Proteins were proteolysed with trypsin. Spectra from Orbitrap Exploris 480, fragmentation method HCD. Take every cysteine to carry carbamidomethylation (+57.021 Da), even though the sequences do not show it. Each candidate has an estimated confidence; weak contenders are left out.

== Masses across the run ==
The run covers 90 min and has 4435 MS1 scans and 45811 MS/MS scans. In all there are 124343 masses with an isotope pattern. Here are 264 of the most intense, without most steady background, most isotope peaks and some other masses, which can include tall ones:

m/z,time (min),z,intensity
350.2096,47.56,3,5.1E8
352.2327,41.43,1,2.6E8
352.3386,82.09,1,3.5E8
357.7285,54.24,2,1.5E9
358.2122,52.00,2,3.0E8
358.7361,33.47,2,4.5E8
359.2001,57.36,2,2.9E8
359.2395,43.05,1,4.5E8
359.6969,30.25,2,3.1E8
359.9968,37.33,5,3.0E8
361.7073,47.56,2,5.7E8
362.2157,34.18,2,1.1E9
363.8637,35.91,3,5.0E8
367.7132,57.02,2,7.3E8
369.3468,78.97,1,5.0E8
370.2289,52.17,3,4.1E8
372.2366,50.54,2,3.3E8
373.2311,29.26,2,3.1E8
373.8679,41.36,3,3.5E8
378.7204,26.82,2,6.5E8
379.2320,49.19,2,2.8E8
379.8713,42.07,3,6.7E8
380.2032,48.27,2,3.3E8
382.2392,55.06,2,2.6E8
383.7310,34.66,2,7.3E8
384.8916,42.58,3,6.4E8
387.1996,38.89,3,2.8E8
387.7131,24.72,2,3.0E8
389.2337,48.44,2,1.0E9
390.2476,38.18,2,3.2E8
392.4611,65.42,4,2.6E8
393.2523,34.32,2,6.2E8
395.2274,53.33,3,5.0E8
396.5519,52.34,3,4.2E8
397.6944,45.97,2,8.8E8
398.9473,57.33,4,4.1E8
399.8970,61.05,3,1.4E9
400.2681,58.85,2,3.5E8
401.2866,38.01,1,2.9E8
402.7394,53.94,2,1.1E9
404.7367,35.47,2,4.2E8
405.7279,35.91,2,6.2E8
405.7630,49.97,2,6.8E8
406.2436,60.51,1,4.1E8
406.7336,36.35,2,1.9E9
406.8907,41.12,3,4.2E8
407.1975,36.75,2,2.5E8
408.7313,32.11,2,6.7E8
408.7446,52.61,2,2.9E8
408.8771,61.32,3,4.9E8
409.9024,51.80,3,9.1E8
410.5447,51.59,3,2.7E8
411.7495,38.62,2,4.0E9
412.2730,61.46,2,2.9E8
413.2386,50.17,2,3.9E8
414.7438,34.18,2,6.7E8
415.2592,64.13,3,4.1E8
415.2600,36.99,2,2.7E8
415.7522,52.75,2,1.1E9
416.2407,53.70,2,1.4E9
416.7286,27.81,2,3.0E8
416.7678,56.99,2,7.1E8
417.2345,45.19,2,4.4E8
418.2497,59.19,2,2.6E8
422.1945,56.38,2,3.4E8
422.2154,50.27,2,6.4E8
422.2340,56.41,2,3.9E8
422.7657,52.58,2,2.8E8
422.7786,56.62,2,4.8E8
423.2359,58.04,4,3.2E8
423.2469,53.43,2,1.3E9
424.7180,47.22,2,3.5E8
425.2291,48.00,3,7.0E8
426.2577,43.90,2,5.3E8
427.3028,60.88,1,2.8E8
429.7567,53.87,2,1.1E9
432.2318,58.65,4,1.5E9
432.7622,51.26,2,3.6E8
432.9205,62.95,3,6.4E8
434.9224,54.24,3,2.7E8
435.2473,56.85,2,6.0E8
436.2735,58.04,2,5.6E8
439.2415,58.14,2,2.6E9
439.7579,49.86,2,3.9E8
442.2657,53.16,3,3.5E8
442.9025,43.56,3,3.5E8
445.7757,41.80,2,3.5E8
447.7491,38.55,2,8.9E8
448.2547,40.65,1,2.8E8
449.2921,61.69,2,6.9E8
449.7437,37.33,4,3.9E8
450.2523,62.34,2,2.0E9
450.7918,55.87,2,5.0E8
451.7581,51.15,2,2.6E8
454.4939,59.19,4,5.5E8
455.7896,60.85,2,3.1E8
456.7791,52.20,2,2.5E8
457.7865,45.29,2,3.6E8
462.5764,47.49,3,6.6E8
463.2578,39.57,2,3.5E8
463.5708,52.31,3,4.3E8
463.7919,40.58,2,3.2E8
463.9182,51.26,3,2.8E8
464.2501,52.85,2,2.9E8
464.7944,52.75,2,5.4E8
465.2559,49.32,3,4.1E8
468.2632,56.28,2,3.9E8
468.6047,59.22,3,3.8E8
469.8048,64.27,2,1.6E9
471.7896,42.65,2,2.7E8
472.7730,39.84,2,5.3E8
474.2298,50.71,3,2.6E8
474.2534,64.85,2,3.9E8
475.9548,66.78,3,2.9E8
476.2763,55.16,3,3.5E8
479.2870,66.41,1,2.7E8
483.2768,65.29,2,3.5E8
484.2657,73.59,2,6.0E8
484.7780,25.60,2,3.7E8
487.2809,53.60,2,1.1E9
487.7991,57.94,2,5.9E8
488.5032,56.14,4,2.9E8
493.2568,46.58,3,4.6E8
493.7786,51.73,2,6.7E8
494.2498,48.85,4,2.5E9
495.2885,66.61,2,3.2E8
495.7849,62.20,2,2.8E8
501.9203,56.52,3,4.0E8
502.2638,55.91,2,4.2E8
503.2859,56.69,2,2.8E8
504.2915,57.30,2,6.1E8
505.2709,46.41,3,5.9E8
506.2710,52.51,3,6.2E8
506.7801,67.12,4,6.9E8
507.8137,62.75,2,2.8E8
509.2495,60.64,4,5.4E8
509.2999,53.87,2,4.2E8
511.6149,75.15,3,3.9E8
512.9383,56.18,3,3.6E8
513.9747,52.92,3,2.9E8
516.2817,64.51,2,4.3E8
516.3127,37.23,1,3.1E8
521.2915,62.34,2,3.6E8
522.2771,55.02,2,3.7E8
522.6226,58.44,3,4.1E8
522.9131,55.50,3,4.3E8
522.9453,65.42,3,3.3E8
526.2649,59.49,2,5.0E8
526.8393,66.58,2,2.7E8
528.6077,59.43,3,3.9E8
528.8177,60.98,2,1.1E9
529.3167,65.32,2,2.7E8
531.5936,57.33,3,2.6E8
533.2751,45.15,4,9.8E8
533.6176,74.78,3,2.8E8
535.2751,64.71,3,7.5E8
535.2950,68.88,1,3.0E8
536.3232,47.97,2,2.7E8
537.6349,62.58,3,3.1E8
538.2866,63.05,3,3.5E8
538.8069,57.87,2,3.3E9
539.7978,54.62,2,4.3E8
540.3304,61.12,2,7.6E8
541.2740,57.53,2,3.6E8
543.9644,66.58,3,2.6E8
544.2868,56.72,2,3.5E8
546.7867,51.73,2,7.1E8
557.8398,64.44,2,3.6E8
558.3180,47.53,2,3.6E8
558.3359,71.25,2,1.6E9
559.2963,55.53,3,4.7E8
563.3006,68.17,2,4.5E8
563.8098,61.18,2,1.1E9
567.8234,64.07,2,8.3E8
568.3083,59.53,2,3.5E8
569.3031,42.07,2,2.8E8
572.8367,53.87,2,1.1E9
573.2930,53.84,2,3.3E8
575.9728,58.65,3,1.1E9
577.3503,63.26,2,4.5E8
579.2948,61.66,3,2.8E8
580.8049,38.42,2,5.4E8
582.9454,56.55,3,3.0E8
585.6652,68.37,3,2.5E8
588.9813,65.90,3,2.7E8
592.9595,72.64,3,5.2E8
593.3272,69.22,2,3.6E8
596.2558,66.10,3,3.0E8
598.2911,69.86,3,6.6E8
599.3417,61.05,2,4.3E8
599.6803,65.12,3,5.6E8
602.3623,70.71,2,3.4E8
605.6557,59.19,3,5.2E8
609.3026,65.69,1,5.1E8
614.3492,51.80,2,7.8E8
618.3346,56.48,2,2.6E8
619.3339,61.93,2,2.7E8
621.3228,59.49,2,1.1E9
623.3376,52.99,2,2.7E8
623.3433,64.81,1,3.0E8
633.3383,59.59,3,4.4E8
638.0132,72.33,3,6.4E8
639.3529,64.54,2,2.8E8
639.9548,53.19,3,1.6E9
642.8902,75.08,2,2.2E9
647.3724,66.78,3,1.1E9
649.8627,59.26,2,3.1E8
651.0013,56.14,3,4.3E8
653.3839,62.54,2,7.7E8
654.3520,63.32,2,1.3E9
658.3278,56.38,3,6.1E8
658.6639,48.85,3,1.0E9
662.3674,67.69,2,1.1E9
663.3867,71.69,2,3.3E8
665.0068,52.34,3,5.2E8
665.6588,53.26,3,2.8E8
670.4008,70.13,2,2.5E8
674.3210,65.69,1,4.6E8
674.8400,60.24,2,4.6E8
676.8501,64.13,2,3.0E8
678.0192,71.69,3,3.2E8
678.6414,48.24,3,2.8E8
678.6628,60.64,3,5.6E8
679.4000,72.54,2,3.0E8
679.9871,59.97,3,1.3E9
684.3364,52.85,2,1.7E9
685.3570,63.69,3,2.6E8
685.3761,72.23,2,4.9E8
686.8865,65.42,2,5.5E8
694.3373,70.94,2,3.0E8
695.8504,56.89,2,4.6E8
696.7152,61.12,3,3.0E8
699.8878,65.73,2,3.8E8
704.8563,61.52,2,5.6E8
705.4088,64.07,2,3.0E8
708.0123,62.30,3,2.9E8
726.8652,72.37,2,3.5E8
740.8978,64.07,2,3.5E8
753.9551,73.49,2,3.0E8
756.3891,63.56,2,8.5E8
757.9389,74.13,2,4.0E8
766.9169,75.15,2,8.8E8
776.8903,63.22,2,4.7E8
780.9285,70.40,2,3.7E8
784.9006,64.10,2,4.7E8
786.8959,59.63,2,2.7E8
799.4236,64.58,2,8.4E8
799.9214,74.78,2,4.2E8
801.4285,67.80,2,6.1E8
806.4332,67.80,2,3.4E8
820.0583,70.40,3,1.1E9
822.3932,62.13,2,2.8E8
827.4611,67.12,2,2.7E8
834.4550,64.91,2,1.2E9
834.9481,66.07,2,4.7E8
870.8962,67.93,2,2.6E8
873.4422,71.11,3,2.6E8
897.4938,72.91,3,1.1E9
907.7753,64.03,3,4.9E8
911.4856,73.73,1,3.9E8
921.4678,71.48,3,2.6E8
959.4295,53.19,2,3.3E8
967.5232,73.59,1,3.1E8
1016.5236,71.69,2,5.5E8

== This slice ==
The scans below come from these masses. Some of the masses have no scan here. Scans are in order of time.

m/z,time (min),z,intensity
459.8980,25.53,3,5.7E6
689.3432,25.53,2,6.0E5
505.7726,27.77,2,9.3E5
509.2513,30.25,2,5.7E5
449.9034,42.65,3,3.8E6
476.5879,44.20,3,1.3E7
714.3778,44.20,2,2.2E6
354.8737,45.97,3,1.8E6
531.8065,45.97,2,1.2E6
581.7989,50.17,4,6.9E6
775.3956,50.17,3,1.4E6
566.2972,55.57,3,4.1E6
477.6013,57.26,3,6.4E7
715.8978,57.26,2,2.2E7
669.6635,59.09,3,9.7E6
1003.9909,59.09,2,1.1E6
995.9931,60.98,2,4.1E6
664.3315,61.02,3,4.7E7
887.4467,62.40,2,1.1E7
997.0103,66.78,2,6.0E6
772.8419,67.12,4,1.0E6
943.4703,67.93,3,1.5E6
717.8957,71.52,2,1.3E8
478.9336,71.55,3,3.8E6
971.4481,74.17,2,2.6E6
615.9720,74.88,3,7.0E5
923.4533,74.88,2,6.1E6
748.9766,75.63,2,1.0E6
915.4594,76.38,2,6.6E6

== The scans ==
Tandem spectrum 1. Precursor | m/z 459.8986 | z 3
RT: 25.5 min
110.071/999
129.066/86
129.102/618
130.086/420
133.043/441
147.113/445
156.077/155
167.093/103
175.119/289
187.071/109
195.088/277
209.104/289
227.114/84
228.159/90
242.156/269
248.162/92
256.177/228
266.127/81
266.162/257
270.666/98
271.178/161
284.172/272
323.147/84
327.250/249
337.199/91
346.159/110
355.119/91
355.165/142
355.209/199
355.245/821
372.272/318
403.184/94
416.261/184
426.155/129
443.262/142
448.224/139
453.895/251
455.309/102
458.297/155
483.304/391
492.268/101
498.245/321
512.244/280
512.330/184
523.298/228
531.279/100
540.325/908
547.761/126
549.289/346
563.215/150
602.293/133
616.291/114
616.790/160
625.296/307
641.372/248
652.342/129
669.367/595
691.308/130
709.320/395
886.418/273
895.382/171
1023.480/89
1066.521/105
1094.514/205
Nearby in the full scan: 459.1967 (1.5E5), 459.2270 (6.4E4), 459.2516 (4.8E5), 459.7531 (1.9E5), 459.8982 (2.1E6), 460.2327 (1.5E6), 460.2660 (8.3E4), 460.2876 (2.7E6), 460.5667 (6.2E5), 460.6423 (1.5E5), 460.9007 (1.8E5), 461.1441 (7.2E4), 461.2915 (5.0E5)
Match: RVVQGECGHAHK, confident, 99%
Assignments: {"imm(H)": 110.071, "y1-H2O": 129.102, "y1-NH3": 130.086, "imm(C(cam))": 133.043, "y1": 147.113, "int. GH-CO": 167.093, "int. GE": 187.071, "int. GH": 195.088, "int. HA": 209.104, "b4++": 242.156, "b2": 256.177, "int. GHA": 266.127, "y2-H2O": 266.162, "b5++": 270.666, "y2": 284.172, "a3": 327.250, "y3-H2O": 337.199, "int. CGH": 355.119, "y6++": 355.165, "y3": 355.209, "b3": 355.245, "int. GHAH": 403.184, "int. CGHA": 426.155, "precursor-H2O+++": 453.895, "a4": 455.309, "b4": 483.304, "y4": 492.268, "b9++": 512.244, "a5": 512.330, "b5-NH3": 523.298, "b5": 540.325, "b10++": 547.761, "y5": 549.289, "y11-H2O++": 602.293, "b11++": 616.291, "b11++ 13C": 616.790, "a6": 641.372, "b6-NH3": 652.342, "b6": 669.367, "y6": 709.320, "b8": 886.418, "y8": 895.382, "b9": 1023.480, "a10": 1066.521, "b10": 1094.514}

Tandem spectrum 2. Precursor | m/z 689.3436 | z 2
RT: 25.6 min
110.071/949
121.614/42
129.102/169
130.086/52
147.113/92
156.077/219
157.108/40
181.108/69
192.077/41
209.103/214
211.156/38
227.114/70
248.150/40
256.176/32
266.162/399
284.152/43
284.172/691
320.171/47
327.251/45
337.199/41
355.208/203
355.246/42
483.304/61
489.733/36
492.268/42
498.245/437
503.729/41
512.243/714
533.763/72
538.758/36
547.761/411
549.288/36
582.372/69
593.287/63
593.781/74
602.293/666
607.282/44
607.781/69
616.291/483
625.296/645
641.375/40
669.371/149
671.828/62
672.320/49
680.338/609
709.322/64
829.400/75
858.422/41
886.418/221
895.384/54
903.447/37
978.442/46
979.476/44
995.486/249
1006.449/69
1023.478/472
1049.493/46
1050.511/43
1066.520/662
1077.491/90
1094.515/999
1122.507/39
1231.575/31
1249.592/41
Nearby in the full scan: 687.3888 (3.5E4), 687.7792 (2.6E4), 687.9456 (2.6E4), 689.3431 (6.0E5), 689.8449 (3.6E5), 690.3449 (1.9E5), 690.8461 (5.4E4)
Same neutral mass as scan 1, in a different charge state and at about the same time. Shared peaks include scan 1's b11++, y1, y2, y3, y4, y5, y6 and y8.
Match: RVVQGECGHAHK, confident, 99%
Assignments: {"imm(H)": 110.071, "y1-H2O": 129.102, "y1-NH3": 130.086, "y1": 147.113, "int. HA-CO": 181.108, "int. HA": 209.103, "b2": 256.176, "y2-H2O": 266.162, "y2": 284.172, "a3": 327.251, "y3-H2O": 337.199, "y3": 355.208, "b3": 355.246, "b4": 483.304, "y4": 492.268, "b9-NH3++": 503.729, "b9++": 512.243, "b10-H2O++": 538.758, "b10++": 547.761, "y5": 549.288, "y11-H2O++": 602.293, "b11-H2O++": 607.282, "b11-NH3++": 607.781, "b11++": 616.291, "a6": 641.375, "b6": 669.371, "precursor-H2O++": 680.338, "y6": 709.322, "b7": 829.400, "a8": 858.422, "b8": 886.418, "y8": 895.384, "a9": 995.486, "b9-NH3": 1006.449, "b9": 1023.478, "a10": 1066.520, "b10-NH3": 1077.491, "b10": 1094.515, "y10": 1122.507, "b11": 1231.575}

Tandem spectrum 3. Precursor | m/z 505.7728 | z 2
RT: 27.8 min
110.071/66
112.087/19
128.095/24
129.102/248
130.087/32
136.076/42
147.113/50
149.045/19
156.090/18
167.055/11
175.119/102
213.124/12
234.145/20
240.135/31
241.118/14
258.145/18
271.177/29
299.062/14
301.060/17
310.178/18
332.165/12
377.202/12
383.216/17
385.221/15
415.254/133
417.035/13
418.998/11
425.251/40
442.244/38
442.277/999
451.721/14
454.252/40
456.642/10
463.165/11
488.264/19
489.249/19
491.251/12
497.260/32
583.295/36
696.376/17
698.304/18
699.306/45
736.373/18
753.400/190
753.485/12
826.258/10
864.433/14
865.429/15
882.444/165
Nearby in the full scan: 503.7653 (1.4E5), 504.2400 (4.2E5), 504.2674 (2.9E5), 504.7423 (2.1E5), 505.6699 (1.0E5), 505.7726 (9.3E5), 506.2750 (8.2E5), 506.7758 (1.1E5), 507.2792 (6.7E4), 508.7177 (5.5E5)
Match: KEGLEAHAR, confident, 99%
Assignments: {"imm(H)": 110.071, "imm(R-NH3)": 112.087, "y1": 175.119, "b2-H2O": 240.135, "b2-NH3": 241.118, "b2": 258.145, "y7++": 377.202, "y3": 383.216, "y4": 454.252, "precursor-NH3++": 497.260, "y5": 583.295, "y6": 696.376, "y7-NH3": 736.373, "y7": 753.400, "y8-H2O": 864.433, "y8-H2O 13C": 865.429, "y8": 882.444}

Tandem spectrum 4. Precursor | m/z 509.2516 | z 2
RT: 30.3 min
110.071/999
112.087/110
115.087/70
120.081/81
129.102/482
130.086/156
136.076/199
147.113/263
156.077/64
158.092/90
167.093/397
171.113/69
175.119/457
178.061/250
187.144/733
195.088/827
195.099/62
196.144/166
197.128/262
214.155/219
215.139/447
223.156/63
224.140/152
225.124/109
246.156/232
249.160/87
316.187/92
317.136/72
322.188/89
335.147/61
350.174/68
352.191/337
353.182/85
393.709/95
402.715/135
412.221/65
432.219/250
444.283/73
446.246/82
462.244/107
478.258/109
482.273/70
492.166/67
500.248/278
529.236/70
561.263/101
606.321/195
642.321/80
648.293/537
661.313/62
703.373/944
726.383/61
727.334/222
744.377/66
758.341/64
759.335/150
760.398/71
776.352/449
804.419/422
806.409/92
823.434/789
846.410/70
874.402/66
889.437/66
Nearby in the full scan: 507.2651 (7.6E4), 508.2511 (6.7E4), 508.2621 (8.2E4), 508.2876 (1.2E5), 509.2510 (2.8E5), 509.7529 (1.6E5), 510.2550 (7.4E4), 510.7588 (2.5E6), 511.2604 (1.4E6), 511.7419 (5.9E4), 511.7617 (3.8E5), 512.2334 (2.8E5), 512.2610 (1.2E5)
Match: QLQSEGEAR, confident, 99%
Assignments: {"imm(R-NH3)": 112.087, "y1-NH3": 158.092, "y1": 175.119, "a2": 214.155, "b2-H2O": 224.140, "b2-NH3": 225.124, "y2": 246.156, "b3-NH3": 353.182, "y4": 432.219, "precursor-H2O++": 500.248, "y5": 561.263, "y6": 648.293, "y7-H2O": 758.341, "y7": 776.352, "y8": 889.437}

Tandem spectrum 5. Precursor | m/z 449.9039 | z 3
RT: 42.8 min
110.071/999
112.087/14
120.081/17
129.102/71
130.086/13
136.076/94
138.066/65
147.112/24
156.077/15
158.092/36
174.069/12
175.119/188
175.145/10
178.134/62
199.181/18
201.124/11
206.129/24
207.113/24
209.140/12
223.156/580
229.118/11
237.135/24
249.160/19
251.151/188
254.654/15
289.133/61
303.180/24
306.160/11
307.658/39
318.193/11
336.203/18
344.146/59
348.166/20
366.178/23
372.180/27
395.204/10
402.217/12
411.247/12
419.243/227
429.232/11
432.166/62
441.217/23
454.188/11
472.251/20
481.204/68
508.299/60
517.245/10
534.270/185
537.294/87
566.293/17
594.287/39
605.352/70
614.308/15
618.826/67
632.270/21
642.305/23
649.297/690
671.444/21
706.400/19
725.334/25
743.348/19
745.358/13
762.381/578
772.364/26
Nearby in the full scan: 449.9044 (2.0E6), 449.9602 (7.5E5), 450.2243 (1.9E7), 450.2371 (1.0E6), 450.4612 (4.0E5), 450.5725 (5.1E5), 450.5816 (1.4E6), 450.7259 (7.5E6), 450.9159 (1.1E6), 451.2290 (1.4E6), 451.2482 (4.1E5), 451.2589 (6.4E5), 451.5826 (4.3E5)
Match: DRCPITPPHVR, confident, 99%
Assignments: {"imm(H)": 110.071, "imm(R-NH3)": 112.087, "y1-NH3": 158.092, "y1": 175.119, "y3++": 206.129, "y4++": 254.654, "y5++": 303.180, "b6++": 372.180, "y3": 411.247, "b3": 432.166, "y4": 508.299, "y5": 605.352, "a5": 614.308, "b5": 642.305, "y6": 706.400, "b6-H2O": 725.334, "b6": 743.348}

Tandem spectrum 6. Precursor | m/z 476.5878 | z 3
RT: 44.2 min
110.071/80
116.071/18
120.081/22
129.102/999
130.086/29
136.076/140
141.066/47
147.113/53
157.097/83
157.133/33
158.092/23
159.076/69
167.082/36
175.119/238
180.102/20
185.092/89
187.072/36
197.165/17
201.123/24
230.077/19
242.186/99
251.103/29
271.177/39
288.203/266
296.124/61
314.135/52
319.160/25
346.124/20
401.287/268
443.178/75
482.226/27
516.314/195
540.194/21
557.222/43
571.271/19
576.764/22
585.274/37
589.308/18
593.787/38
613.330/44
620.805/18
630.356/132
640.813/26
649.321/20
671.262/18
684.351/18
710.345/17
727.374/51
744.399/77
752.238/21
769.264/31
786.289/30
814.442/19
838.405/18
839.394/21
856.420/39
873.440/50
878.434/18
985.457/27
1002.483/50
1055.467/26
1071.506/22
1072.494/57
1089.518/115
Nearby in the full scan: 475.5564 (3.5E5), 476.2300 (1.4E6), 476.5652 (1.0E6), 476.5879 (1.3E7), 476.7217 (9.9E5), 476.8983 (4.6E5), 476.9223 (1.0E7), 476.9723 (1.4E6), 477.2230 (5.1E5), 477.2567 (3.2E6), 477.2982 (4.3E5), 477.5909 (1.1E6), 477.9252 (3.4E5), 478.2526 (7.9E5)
Match: LKPSEENNDILR, confident, 98%
Assignments: {"int. PS-CO": 157.097, "y1-NH3": 158.092, "int. PS-H2O": 167.082, "y1": 175.119, "int. PS": 185.092, "int. ND": 230.077, "b2": 242.186, "y2-NH3": 271.177, "y2": 288.203, "int. PSE-H2O": 296.124, "int. PSE": 314.135, "int. SEE": 346.124, "y3": 401.287, "int. PSEE": 443.178, "y4": 516.314, "int. PSEEN": 557.222, "y10-NH3++": 585.274, "y10++": 593.787, "y5-NH3": 613.330, "y5": 630.356, "y11-NH3++": 649.321, "int. PSEENN": 671.262, "b6": 684.351, "y6-NH3": 727.374, "y6": 744.399, "y7-NH3": 856.420, "y7": 873.440, "y8-NH3": 985.457, "y8": 1002.483, "y9-H2O": 1071.506, "y9-NH3": 1072.494, "y9": 1089.518}

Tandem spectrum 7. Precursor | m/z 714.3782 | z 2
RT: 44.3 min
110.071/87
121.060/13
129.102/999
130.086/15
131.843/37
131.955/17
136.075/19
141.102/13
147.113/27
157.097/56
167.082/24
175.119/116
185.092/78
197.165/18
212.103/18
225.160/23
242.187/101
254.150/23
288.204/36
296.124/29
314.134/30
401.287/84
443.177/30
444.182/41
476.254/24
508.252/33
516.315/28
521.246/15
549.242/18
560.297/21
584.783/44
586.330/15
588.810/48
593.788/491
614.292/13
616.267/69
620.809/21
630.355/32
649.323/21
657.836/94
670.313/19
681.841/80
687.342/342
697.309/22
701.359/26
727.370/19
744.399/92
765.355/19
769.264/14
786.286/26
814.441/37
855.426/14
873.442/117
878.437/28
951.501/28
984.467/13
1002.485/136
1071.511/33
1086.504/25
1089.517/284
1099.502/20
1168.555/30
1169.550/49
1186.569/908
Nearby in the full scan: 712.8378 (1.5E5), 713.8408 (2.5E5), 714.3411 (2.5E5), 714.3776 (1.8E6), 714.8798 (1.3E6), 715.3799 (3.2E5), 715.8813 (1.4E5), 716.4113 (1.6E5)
The same neutral mass as scan 6, in a different charge state and at about the same time. Recurring here: scan 6's y3, y4, y5, y6, y7, y8, y9 and y10++.
Match: LKPSEENNDILR, confident, 99%
Assignments: {"int. PS-CO": 157.097, "int. PS-H2O": 167.082, "y1": 175.119, "int. PS": 185.092, "b2-NH3": 225.160, "b2": 242.187, "y2": 288.204, "int. PSE-H2O": 296.124, "int. PSE": 314.134, "y3": 401.287, "int. PSEE": 443.177, "y4": 516.315, "y10-H2O++": 584.783, "y10++": 593.788, "y5": 630.355, "y11-NH3++": 649.323, "y11++": 657.836, "y6-NH3": 727.370, "y6": 744.399, "y7-H2O": 855.426, "y7": 873.442, "y8-H2O": 984.467, "y8": 1002.485, "y9-H2O": 1071.511, "y9": 1089.517, "y10-H2O": 1168.555, "y10-NH3": 1169.550, "y10": 1186.569}

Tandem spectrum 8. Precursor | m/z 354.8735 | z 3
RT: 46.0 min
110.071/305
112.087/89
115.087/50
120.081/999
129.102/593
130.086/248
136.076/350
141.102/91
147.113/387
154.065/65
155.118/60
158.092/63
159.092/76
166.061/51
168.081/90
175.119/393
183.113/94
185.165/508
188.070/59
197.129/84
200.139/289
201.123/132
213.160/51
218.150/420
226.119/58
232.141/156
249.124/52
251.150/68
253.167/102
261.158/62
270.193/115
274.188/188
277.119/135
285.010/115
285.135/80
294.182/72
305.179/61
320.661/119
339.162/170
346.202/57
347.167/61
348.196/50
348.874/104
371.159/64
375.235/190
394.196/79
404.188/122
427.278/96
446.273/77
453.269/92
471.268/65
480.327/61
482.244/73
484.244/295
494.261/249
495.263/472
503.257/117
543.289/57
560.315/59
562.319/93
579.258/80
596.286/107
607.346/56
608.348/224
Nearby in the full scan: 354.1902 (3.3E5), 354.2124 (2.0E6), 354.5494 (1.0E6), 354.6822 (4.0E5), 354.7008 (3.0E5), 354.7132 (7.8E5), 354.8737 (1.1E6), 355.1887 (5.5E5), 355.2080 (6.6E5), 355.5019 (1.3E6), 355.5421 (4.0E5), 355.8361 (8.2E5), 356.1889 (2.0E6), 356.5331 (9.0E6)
Match: KNIFNATVR, fairly confident, 90%
Assignments: {"imm(R-NH3)": 112.087, "imm(F)": 120.081, "y1-NH3": 158.092, "y1": 175.119, "b2-NH3": 226.119, "y2": 274.188, "precursor-H2O+++": 348.874, "y3": 375.235, "y4": 446.273, "y5-NH3": 543.289, "y5": 560.315}

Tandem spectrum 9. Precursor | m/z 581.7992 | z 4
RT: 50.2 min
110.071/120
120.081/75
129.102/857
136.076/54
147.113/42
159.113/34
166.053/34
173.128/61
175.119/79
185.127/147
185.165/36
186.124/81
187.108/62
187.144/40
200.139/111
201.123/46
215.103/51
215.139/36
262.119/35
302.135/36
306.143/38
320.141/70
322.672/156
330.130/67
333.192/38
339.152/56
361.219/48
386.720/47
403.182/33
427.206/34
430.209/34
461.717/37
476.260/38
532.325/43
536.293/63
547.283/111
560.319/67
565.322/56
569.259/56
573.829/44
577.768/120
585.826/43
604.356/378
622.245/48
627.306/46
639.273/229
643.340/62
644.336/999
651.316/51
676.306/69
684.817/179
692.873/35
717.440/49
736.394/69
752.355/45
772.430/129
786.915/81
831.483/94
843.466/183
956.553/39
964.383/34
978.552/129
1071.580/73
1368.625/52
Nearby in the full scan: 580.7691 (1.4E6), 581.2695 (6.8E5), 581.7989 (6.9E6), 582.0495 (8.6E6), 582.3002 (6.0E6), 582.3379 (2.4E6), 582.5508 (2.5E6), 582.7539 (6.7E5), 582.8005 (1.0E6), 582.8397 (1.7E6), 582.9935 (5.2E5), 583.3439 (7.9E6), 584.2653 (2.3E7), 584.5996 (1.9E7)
Match: KEDEHLTSVDVDIAKPGESVR, confident, 99%
Assignments: {"imm(H)": 110.071, "int. SV-CO": 159.113, "y1": 175.119, "int. IA": 185.127, "int. SV": 187.108, "int. LT-CO": 187.144, "int. AK": 200.139, "int. VD": 215.103, "int. LT": 215.139, "int. SVD": 302.135, "b5++": 320.141, "y6++": 322.672, "int. DVD": 330.130, "y3": 361.219, "y7++": 386.720, "int. TSVD": 403.182, "b7++": 427.206, "b8-H2O++": 461.717, "y10++": 536.293, "y5": 547.283, "b10-NH3++": 569.259, "b10++": 577.768, "y11++": 585.826, "b5-NH3": 622.245, "b11++": 627.306, "b5": 639.273, "y12++": 643.340, "y6": 644.336, "b12-NH3++": 676.306, "b12++": 684.817, "y13++": 692.873, "y14++": 736.394, "b6": 752.355, "y7": 772.430, "y15++": 786.915, "y8": 843.466, "y9": 956.553, "y10": 1071.580, "b12": 1368.625}

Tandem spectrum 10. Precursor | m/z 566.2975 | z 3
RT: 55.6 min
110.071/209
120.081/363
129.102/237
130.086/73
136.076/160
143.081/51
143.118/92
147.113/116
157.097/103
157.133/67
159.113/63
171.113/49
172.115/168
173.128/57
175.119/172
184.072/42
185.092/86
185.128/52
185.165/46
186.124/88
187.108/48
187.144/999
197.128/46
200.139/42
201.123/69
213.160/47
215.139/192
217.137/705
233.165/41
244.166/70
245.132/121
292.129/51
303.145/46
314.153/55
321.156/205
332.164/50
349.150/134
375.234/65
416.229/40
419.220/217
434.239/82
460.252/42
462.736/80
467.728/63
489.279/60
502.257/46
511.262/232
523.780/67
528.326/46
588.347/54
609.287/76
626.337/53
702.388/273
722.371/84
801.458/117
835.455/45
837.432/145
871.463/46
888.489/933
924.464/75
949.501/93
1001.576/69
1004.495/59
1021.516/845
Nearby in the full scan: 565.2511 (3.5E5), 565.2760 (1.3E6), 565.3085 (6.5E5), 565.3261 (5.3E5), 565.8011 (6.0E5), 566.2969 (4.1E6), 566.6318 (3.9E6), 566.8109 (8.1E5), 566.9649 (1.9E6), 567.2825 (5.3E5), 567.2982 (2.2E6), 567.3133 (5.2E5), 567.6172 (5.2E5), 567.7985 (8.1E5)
Match: TLGSGFIPSPNHSGGLR, fairly confident, 90%
Assignments: {"imm(H)": 110.071, "imm(F)": 120.081, "int. LG-CO": 143.118, "int. PS-CO": 157.097, "int. LG": 171.113, "y1": 175.119, "int. PS": 185.092, "a2": 187.144, "b2-H2O": 197.128, "b2": 215.139, "a3": 244.166, "int. SGF": 292.129, "int. GSGF": 349.150, "y8++": 419.220, "y9++": 462.736, "y5": 489.279, "y10-H2O++": 502.257, "y10++": 511.262, "y6": 626.337, "y7-H2O": 722.371, "y8": 837.432, "y9": 924.464, "y10-NH3": 1004.495, "y10": 1021.516}

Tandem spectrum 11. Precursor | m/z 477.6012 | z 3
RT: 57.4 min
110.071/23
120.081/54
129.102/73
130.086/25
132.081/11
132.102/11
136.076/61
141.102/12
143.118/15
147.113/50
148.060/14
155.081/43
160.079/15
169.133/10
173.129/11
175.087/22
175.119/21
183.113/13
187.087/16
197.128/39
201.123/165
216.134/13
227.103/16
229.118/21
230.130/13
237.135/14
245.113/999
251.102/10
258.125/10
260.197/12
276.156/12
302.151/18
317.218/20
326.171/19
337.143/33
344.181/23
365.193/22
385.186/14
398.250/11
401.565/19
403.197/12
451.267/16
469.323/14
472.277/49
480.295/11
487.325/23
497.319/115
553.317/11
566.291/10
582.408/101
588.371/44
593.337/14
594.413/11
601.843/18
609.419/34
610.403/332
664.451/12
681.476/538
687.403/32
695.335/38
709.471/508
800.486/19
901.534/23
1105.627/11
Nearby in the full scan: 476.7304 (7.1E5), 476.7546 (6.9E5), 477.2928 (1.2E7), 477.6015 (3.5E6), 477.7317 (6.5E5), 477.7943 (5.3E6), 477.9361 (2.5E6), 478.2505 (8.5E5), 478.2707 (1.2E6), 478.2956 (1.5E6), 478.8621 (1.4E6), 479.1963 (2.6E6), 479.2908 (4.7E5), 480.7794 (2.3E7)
Match: DLPGFTISKPVEK, fairly confident, 90%
Assignments: {"imm(F)": 120.081, "y1-H2O": 129.102, "y1-NH3": 130.086, "y1": 147.113, "a2": 201.123, "b2": 229.118, "y2": 276.156, "b3": 326.171, "y11+++": 401.565, "y8++": 451.267, "y4": 472.277, "y10++": 553.317, "y11++": 601.843, "y6": 687.403, "y7": 800.486, "y8": 901.534, "y10": 1105.627}

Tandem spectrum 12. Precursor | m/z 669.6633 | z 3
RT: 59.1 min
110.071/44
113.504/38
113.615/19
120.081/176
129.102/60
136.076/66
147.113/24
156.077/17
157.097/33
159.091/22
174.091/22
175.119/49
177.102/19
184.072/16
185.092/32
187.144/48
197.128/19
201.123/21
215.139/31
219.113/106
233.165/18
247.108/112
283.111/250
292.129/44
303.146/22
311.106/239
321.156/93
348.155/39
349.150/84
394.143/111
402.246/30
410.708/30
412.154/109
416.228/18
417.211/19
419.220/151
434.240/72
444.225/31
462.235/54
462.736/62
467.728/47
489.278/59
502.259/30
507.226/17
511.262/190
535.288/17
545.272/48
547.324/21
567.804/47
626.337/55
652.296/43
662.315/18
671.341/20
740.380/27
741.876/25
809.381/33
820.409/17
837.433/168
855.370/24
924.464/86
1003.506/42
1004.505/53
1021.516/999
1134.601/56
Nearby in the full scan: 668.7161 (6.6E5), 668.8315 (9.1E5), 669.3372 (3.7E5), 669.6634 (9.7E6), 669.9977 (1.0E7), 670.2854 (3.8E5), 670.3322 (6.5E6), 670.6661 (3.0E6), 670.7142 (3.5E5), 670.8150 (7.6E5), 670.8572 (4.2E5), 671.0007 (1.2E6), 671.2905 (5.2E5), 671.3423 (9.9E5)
Relative to scan 10, this peptide measures about 310.10 Da heavier. Recurring here: scan 10's y5, y6, y8, y8++, y9, y9++, y10 and y10++.
Match: M(+15.99)YTLGSGFIPSPNHSGGLR, confident, 99%
Assignments: {"imm(H)": 110.071, "imm(F)": 120.081, "imm(Y)": 136.076, "int. PS-CO": 157.097, "y1": 175.119, "int. PS": 185.092, "int. TL-CO": 187.144, "int. TL-H2O": 197.128, "int. TL": 215.139, "b2-CH4SO": 247.108, "a2": 283.111, "int. SGF": 292.129, "b2": 311.106, "b3-CH4SO": 348.155, "int. GSGF": 349.150, "b3-H2O": 394.143, "y4": 402.246, "y8-NH3++": 410.708, "b3": 412.154, "y8++": 419.220, "y9++": 462.736, "y5": 489.278, "y10-H2O++": 502.259, "b4-H2O": 507.226, "y10++": 511.262, "y11++": 567.804, "y6": 626.337, "b7-CH4SO": 662.315, "y7": 740.380, "y15++": 741.876, "b8-CH4SO": 809.381, "y8-NH3": 820.409, "y8": 837.433, "b8-H2O": 855.370, "y9": 924.464, "y10-H2O": 1003.506, "y10": 1021.516, "y11": 1134.601}

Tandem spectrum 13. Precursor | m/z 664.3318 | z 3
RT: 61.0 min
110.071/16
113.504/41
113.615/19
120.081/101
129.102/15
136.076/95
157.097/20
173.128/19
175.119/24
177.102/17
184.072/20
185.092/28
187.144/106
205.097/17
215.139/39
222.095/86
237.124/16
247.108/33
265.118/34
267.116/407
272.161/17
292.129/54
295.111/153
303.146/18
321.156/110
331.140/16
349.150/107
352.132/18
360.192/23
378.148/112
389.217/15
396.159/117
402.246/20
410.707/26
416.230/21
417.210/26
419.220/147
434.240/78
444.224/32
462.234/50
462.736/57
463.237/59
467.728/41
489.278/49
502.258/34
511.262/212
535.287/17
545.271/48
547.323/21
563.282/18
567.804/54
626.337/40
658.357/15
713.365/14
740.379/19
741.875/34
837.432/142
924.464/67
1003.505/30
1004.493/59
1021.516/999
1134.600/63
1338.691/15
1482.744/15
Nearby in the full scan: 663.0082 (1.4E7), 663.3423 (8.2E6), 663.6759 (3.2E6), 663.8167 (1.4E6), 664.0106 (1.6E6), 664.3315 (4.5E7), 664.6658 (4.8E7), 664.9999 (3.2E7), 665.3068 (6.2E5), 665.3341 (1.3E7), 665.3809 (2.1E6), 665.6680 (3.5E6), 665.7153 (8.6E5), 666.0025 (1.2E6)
Relative to scan 12, the neutral mass is about 15.99 Da lighter. The peaks in common include that scan's y8++, y9, y9++, y10, y10++, y11, y11++ and y15++. Shifted by that mass: scan 12's b2 to 295.111, b3 to 396.159.
Match: MYTLGSGFIPSPNHSGGLR, confident, 99%
Assignments: {"imm(H)": 110.071, "imm(F)": 120.081, "imm(Y)": 136.076, "int. PS-CO": 157.097, "y1": 175.119, "int. GF-CO": 177.102, "int. PS": 185.092, "int. TL-CO": 187.144, "int. GF": 205.097, "int. TL": 215.139, "int. YT-CO": 237.124, "int. YT-H2O": 247.108, "int. YT": 265.118, "a2": 267.116, "int. TLG": 272.161, "int. SGF": 292.129, "b2": 295.111, "int. GSGF": 349.150, "b3-H2O": 378.148, "b3": 396.159, "y4": 402.246, "y8-NH3++": 410.707, "y8++": 419.220, "y9++": 462.736, "y9++ 13C": 463.237, "y5": 489.278, "y10-H2O++": 502.258, "y10++": 511.262, "y11++": 567.804, "y6": 626.337, "y14++": 713.365, "y7": 740.379, "y15++": 741.875, "y8": 837.432, "y9": 924.464, "y10-H2O": 1003.505, "y10-NH3": 1004.493, "y10": 1021.516, "y11": 1134.600, "y13": 1338.691, "y15": 1482.744}

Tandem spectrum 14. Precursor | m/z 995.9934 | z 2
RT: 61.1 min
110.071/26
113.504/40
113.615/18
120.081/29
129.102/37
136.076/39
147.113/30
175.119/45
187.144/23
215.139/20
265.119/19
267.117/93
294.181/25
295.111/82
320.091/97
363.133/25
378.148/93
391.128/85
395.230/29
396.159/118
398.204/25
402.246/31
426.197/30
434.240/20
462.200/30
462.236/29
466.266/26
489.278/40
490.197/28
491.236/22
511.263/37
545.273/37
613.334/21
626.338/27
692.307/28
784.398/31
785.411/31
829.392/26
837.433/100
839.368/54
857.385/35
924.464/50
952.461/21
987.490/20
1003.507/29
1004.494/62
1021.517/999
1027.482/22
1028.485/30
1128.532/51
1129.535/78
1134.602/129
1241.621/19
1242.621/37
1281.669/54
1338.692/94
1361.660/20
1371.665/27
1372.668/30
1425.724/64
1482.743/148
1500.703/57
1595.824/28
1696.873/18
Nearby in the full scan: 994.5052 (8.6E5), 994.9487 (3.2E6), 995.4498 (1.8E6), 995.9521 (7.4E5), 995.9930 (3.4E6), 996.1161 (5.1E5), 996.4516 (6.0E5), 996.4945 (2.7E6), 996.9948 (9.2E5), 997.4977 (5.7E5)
The same neutral mass as scan 13, at another charge and at about the same time. Recurring here: scan 13's y6, y8, y9, y10, y10++, y11, y13 and y15.
Match: MYTLGSGFIPSPNHSGGLR, confident, 99%
Assignments: {"imm(H)": 110.071, "imm(F)": 120.081, "imm(Y)": 136.076, "y1": 175.119, "int. TL-CO": 187.144, "int. TL": 215.139, "int. YT": 265.119, "a2": 267.117, "b2": 295.111, "b3-H2O": 378.148, "int. IPSP": 395.230, "b3": 396.159, "y4": 402.246, "y5": 489.278, "b4-H2O": 491.236, "y10++": 511.263, "y6": 626.338, "b7-H2O": 692.307, "a8": 829.392, "y8": 837.433, "b8-H2O": 839.368, "b8": 857.385, "y9": 924.464, "b9-H2O": 952.461, "precursor-NH3++": 987.490, "y10-H2O": 1003.507, "y10-NH3": 1004.494, "y10": 1021.517, "y11": 1134.602, "y12": 1281.669, "y13": 1338.692, "y14": 1425.724, "y15": 1482.743, "y16": 1595.824, "y17": 1696.873}

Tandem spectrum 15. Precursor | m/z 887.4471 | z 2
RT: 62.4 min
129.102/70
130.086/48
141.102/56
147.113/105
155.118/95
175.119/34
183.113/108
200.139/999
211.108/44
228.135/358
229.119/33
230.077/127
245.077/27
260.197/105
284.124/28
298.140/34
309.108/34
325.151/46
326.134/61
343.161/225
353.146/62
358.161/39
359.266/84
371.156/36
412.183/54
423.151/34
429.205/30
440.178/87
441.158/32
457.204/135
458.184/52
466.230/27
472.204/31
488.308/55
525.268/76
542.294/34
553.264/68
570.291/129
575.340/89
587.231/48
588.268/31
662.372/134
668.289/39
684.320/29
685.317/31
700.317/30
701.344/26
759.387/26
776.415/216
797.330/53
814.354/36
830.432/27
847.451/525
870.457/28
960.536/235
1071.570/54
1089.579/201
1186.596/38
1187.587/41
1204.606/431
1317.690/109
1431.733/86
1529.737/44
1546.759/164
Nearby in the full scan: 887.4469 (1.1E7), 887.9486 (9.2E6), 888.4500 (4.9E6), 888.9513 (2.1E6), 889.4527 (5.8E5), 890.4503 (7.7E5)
Match: NIDNLDEIANSSEVLK, confident, 99%
Assignments: {"y1-H2O": 129.102, "y1-NH3": 130.086, "y1": 147.113, "a2": 200.139, "b2-NH3": 211.108, "b2": 228.135, "int. ID": 229.119, "int. DN": 230.077, "int. DE": 245.077, "y2": 260.197, "b3-H2O": 325.151, "b3-NH3": 326.134, "b3": 343.161, "int. LDE": 358.161, "y3": 359.266, "b4-NH3": 440.178, "b4": 457.204, "int. NLDE": 472.204, "y4": 488.308, "a5": 542.294, "b5-NH3": 553.264, "b5": 570.291, "y5": 575.340, "y6": 662.372, "b6-NH3": 668.289, "b6": 685.317, "y7-NH3": 759.387, "y7": 776.415, "b7-NH3": 797.330, "b7": 814.354, "y15++": 830.432, "y8": 847.451, "y9": 960.536, "y10-H2O": 1071.570, "y10": 1089.579, "y11-H2O": 1186.596, "y11-NH3": 1187.587, "y11": 1204.606, "y12": 1317.690, "y13": 1431.733, "y14-NH3": 1529.737, "y14": 1546.759}

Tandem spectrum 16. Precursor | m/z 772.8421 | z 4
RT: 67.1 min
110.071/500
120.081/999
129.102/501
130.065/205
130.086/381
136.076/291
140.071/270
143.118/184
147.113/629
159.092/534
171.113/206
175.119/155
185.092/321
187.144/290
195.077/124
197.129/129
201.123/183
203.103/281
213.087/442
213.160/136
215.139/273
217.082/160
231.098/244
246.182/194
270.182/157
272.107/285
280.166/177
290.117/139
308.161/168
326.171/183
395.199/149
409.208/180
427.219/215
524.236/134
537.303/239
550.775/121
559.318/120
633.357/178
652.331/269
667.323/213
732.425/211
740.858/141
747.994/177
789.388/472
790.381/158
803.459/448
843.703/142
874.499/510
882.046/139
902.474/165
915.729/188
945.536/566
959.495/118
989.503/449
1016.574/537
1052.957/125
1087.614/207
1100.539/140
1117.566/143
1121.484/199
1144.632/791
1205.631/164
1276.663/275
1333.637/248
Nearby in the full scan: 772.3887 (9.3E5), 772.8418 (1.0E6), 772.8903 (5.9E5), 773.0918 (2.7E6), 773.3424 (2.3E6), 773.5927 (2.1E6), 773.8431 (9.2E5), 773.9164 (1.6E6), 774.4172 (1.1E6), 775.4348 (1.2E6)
Match: ETLTDMGVHYDCWFSEQSLHDSGFVK, confident, 99%
Assignments: {"imm(H)": 110.071, "imm(F)": 120.081, "y1-H2O": 129.102, "y1-NH3": 130.086, "imm(Y)": 136.076, "y1": 147.113, "imm(W)": 159.092, "int. TL-CO": 187.144, "y3++": 197.129, "int. SL": 201.123, "a2": 203.103, "b2-H2O": 213.087, "int. TL": 215.139, "int. TD": 217.082, "b2": 231.098, "y2": 246.182, "b3-H2O": 326.171, "y7++": 395.199, "b4-H2O": 427.219, "y5": 537.303, "y10-NH3++": 550.775, "y6": 652.331, "y12++": 667.323, "y13++": 740.858, "y18+++": 747.994, "y7": 789.388, "y21+++": 843.703, "y22+++": 882.046, "y8": 902.474, "y23+++": 915.729, "y9": 989.503, "y17++": 1052.957, "y10-NH3": 1100.539, "y10": 1117.566, "y18++": 1121.484, "y12": 1333.637}

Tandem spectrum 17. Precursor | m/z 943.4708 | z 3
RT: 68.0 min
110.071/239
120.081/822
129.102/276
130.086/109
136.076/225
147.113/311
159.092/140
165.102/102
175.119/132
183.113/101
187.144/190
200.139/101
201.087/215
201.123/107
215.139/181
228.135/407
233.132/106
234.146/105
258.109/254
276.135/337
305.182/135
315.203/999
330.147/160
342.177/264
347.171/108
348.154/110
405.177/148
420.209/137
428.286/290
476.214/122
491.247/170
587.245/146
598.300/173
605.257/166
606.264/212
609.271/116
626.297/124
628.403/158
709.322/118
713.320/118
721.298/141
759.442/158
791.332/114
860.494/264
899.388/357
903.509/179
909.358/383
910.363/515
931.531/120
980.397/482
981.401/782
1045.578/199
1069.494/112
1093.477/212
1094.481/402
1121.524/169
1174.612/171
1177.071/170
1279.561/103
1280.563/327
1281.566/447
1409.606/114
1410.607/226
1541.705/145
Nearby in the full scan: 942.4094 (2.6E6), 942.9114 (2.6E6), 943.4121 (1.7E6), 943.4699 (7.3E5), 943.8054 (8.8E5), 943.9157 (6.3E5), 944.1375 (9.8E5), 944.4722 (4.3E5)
Match: LNNMGIPTHYVDADIENATMTVLPAK, fairly confident, 90%
Assignments: {"imm(H)": 110.071, "y1-H2O": 129.102, "y1-NH3": 130.086, "imm(Y)": 136.076, "y1": 147.113, "a2": 200.139, "y2-NH3": 201.123, "b2": 228.135, "y3": 315.203, "b3": 342.177, "int. ATMT": 405.177, "y4": 428.286, "int. PTHYV": 598.300, "b6-NH3": 626.297, "y6": 628.403, "y7": 759.442, "y8": 860.494, "y9": 931.531, "y10": 1045.578, "y11": 1174.612, "b14": 1541.705}
Likely interfering peptide: EAFQEWIAGMDDADASK/2 at m/z 942.41, with b2 201.087, y2 234.146, y3 305.182, b3 348.154, y4 420.209, b4 476.214, y5 491.247, b5 605.257, y7 721.298, b6 791.332, y9 909.358, y10 980.397, y11 1093.477, y12 1279.561

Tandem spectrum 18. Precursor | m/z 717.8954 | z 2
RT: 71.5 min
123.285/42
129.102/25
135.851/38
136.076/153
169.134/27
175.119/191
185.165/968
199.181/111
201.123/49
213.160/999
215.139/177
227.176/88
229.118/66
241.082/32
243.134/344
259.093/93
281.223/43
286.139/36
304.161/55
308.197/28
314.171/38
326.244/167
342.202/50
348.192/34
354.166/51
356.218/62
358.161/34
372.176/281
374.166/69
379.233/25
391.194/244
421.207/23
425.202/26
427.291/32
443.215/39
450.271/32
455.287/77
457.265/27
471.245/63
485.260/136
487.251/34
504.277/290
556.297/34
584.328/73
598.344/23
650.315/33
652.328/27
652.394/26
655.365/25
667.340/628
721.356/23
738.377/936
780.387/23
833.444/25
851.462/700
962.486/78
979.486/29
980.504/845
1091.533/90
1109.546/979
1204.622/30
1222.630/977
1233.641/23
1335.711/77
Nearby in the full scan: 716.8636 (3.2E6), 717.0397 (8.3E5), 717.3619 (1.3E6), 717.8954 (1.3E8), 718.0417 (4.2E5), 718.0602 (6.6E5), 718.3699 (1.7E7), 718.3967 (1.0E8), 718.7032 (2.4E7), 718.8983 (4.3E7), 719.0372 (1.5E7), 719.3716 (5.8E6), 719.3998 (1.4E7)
Match: VLLEELAYLSER, confident, 99%
Assignments: {"imm(Y)": 136.076, "y1": 175.119, "a2": 185.165, "int. LL-CO": 199.181, "int. LS": 201.123, "b2": 213.160, "int. LE-CO": 215.139, "int. LL": 227.176, "int. EE-H2O": 241.082, "int. LE": 243.134, "int. EE": 259.093, "y2": 304.161, "int. ELA": 314.171, "b3": 326.244, "int. LAY": 348.192, "int. LEE-H2O": 354.166, "int. LLE": 356.218, "int. LEE": 372.176, "y3-NH3": 374.166, "y3": 391.194, "a4": 427.291, "int. EELA": 443.215, "b4": 455.287, "int. LLEE": 485.260, "y4-NH3": 487.251, "y4": 504.277, "b5": 584.328, "y5-NH3": 650.315, "y5": 667.340, "y6-NH3": 721.356, "y6": 738.377, "y7-H2O": 833.444, "y7": 851.462, "y8-H2O": 962.486, "y8": 980.504, "y9-H2O": 1091.533, "y9": 1109.546, "y10-H2O": 1204.622, "y10": 1222.630, "y11": 1335.711}
Likely interfering peptide: VEGYPPIAAYLQAQEQFTK/3 at m/z 718.37, with b2 229.118, b3 286.139, y5 652.328, y6 780.387, y8 979.486

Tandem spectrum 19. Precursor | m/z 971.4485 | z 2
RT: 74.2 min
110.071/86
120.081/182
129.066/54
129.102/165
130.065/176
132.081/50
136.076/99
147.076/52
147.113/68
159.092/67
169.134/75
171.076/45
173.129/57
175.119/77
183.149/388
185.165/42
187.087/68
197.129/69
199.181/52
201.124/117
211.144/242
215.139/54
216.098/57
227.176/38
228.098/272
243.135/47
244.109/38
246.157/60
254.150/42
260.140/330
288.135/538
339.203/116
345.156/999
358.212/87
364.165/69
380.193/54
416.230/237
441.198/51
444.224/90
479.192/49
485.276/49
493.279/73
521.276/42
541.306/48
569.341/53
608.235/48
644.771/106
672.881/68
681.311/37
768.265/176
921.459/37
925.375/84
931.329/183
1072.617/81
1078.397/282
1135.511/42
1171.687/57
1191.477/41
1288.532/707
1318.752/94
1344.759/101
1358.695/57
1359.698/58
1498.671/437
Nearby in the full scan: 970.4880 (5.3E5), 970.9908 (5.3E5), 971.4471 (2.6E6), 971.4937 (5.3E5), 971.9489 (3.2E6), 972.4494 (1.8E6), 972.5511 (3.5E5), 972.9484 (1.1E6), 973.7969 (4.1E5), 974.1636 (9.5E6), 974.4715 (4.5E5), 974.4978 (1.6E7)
Match: TWGVPIPIFYCEDCGK, confident, 99%
Assignments: {"imm(F)": 120.081, "y1-H2O": 129.102, "imm(Y)": 136.076, "y1": 147.113, "imm(W)": 159.092, "int. VP-CO": 169.134, "int. PI-CO": 183.149, "int. VP": 197.129, "int. PI": 211.144, "int. WG": 244.109, "int. GVP": 254.150, "a2": 260.140, "b2": 288.135, "b3": 345.156, "int. PIF": 358.212, "y3": 364.165, "a4": 416.230, "b4": 444.224, "y4": 479.192, "int. PIFY": 521.276, "y5": 608.235, "y10++": 644.771, "int. PIFYC": 681.311, "y6": 768.265, "y7": 931.329, "y8": 1078.397, "y9": 1191.477, "y10": 1288.532, "y12": 1498.671}

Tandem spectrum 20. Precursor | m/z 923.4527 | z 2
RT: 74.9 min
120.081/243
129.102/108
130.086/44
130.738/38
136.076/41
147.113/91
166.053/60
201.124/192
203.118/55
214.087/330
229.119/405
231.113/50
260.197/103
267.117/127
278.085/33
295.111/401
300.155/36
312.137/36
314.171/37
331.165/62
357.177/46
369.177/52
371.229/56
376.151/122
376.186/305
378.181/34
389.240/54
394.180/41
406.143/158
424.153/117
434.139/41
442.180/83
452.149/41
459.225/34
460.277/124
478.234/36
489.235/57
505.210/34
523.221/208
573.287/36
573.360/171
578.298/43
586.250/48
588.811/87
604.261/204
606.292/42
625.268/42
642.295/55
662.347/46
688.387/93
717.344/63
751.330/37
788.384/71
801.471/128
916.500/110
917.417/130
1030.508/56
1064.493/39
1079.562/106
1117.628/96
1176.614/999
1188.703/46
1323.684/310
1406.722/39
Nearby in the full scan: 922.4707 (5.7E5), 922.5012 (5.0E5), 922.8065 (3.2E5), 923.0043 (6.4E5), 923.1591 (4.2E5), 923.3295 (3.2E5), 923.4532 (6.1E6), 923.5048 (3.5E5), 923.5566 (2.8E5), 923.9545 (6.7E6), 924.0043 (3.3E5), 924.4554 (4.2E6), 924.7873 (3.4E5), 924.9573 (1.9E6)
Match: VEFM(+15.99)FPYDLDLAELK, confident, 99%
Assignments: {"imm(F)": 120.081, "y1-H2O": 129.102, "y1-NH3": 130.086, "imm(Y)": 136.076, "y1": 147.113, "a2": 201.124, "b2": 229.119, "y2": 260.197, "int. FM(+15.99)-CO": 267.117, "int. FM(+15.99)": 295.111, "int. DLA": 300.155, "int. LAE": 314.171, "y3-H2O": 371.229, "int. PYD": 376.151, "b3": 376.186, "y3": 389.240, "int. EFM(+15.99)-H2O": 406.143, "int. EFM(+15.99)": 424.153, "int. FM(+15.99)F": 442.180, "b4-CH4SO": 459.225, "y4": 460.277, "int. PYDL": 489.235, "b4-H2O": 505.210, "b4": 523.221, "y5": 573.360, "y10++": 588.811, "int. PYDLD": 604.261, "b5-CH4SO": 606.292, "y11++": 662.347, "y6": 688.387, "int. PYDLDL": 717.344, "y7": 801.471, "y8": 916.500, "y9": 1079.562, "y10": 1176.614, "y11": 1323.684, "y12-CH4SO": 1406.722}

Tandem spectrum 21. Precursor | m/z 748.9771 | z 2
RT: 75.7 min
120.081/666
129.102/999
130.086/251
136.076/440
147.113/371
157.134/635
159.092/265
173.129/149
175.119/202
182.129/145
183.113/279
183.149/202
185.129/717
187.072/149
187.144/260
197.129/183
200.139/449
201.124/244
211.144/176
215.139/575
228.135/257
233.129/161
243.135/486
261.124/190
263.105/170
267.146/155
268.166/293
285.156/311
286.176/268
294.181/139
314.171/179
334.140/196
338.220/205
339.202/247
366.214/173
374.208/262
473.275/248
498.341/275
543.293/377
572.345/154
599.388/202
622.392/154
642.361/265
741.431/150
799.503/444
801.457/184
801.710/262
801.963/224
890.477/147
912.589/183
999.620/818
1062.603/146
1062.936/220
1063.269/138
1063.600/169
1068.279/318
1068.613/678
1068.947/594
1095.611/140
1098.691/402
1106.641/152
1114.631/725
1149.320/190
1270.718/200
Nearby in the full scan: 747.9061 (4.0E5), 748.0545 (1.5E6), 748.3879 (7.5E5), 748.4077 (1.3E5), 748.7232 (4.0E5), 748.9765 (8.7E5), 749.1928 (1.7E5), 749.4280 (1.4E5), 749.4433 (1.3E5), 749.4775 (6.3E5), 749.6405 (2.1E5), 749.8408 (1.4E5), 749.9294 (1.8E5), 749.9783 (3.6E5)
Match: IATLVSLSLTPLRI, confident, 99%
Assignments: {"a2": 157.134, "b2": 185.129, "b3-H2O": 268.166, "b3": 286.176, "y4": 498.341, "y5": 599.388, "y7": 799.503, "y8": 912.589, "y10": 1098.691}

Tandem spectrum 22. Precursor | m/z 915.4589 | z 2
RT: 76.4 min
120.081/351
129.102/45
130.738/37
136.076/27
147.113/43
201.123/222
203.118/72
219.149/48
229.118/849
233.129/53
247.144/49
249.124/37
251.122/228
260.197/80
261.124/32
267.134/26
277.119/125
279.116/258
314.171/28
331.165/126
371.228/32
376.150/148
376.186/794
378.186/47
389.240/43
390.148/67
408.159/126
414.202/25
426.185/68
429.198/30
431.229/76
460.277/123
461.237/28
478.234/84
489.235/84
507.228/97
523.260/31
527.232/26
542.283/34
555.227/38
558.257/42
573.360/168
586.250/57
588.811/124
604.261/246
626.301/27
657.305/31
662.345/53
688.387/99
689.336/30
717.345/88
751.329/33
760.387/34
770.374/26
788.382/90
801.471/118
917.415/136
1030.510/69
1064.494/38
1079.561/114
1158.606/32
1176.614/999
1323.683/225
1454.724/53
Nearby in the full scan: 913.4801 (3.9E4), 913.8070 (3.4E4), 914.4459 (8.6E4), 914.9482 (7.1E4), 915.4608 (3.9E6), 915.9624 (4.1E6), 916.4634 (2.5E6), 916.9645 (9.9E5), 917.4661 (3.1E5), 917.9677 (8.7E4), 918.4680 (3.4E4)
Relative to scan 20, the neutral mass is about 15.99 Da lighter. Recurring here: scan 20's y5, y6, y7, y9, y10, y10++, y11 and y11++. Moved by the same mass: scan 20's b4 to 507.228.
Match: VEFMFPYDLDLAELK, confident, 99%
Assignments: {"imm(F)": 120.081, "y1-H2O": 129.102, "imm(Y)": 136.076, "y1": 147.113, "a2": 201.123, "b2": 229.118, "int. PY-CO": 233.129, "int. EF-CO": 249.124, "int. FM-CO": 251.122, "y2": 260.197, "int. PY": 261.124, "int. EF": 277.119, "int. FM": 279.116, "int. LAE": 314.171, "y3-H2O": 371.228, "int. PYD": 376.150, "b3": 376.186, "y3": 389.240, "int. EFM-H2O": 390.148, "int. EFM": 408.159, "int. FMF": 426.185, "int. DLAE": 429.198, "y4": 460.277, "int. PYDL": 489.235, "b4": 507.228, "int. EFMF": 555.227, "y5": 573.360, "y10++": 588.811, "int. PYDLD": 604.261, "y11++": 662.345, "y6": 688.387, "int. PYDLDL": 717.345, "y7": 801.471, "y9": 1079.561, "y10-H2O": 1158.606, "y10": 1176.614, "y11": 1323.683, "y12": 1454.724}

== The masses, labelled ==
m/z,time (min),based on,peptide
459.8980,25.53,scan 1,RVVQGECGHAHK
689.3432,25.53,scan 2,RVVQGECGHAHK
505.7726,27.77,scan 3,KEGLEAHAR
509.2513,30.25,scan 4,QLQSEGEAR
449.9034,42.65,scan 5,DRCPITPPHVR
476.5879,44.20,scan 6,LKPSEENNDILR
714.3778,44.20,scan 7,LKPSEENNDILR
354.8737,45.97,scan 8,KNIFNATVR
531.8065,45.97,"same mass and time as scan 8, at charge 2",KNIFNATVR
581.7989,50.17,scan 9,KEDEHLTSVDVDIAKPGESVR
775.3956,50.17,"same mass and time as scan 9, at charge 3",KEDEHLTSVDVDIAKPGESVR
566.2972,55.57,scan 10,TLGSGFIPSPNHSGGLR
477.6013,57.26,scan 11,DLPGFTISKPVEK
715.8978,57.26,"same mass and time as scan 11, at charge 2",DLPGFTISKPVEK
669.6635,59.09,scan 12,M(+15.99)YTLGSGFIPSPNHSGGLR
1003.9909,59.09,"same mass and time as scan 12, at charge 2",M(+15.99)YTLGSGFIPSPNHSGGLR
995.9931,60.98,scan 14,MYTLGSGFIPSPNHSGGLR
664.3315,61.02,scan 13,MYTLGSGFIPSPNHSGGLR
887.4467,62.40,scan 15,NIDNLDEIANSSEVLK
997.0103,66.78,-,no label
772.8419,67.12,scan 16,ETLTDMGVHYDCWFSEQSLHDSGFVK
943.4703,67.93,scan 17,LNNMGIPTHYVDADIENATMTVLPAK
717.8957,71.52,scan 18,VLLEELAYLSER
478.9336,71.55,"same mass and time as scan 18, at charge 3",VLLEELAYLSER
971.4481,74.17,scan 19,TWGVPIPIFYCEDCGK
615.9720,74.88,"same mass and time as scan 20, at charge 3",VEFM(+15.99)FPYDLDLAELK
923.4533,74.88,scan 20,VEFM(+15.99)FPYDLDLAELK
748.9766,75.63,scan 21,IATLVSLSLTPLRI
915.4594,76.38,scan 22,VEFMFPYDLDLAELK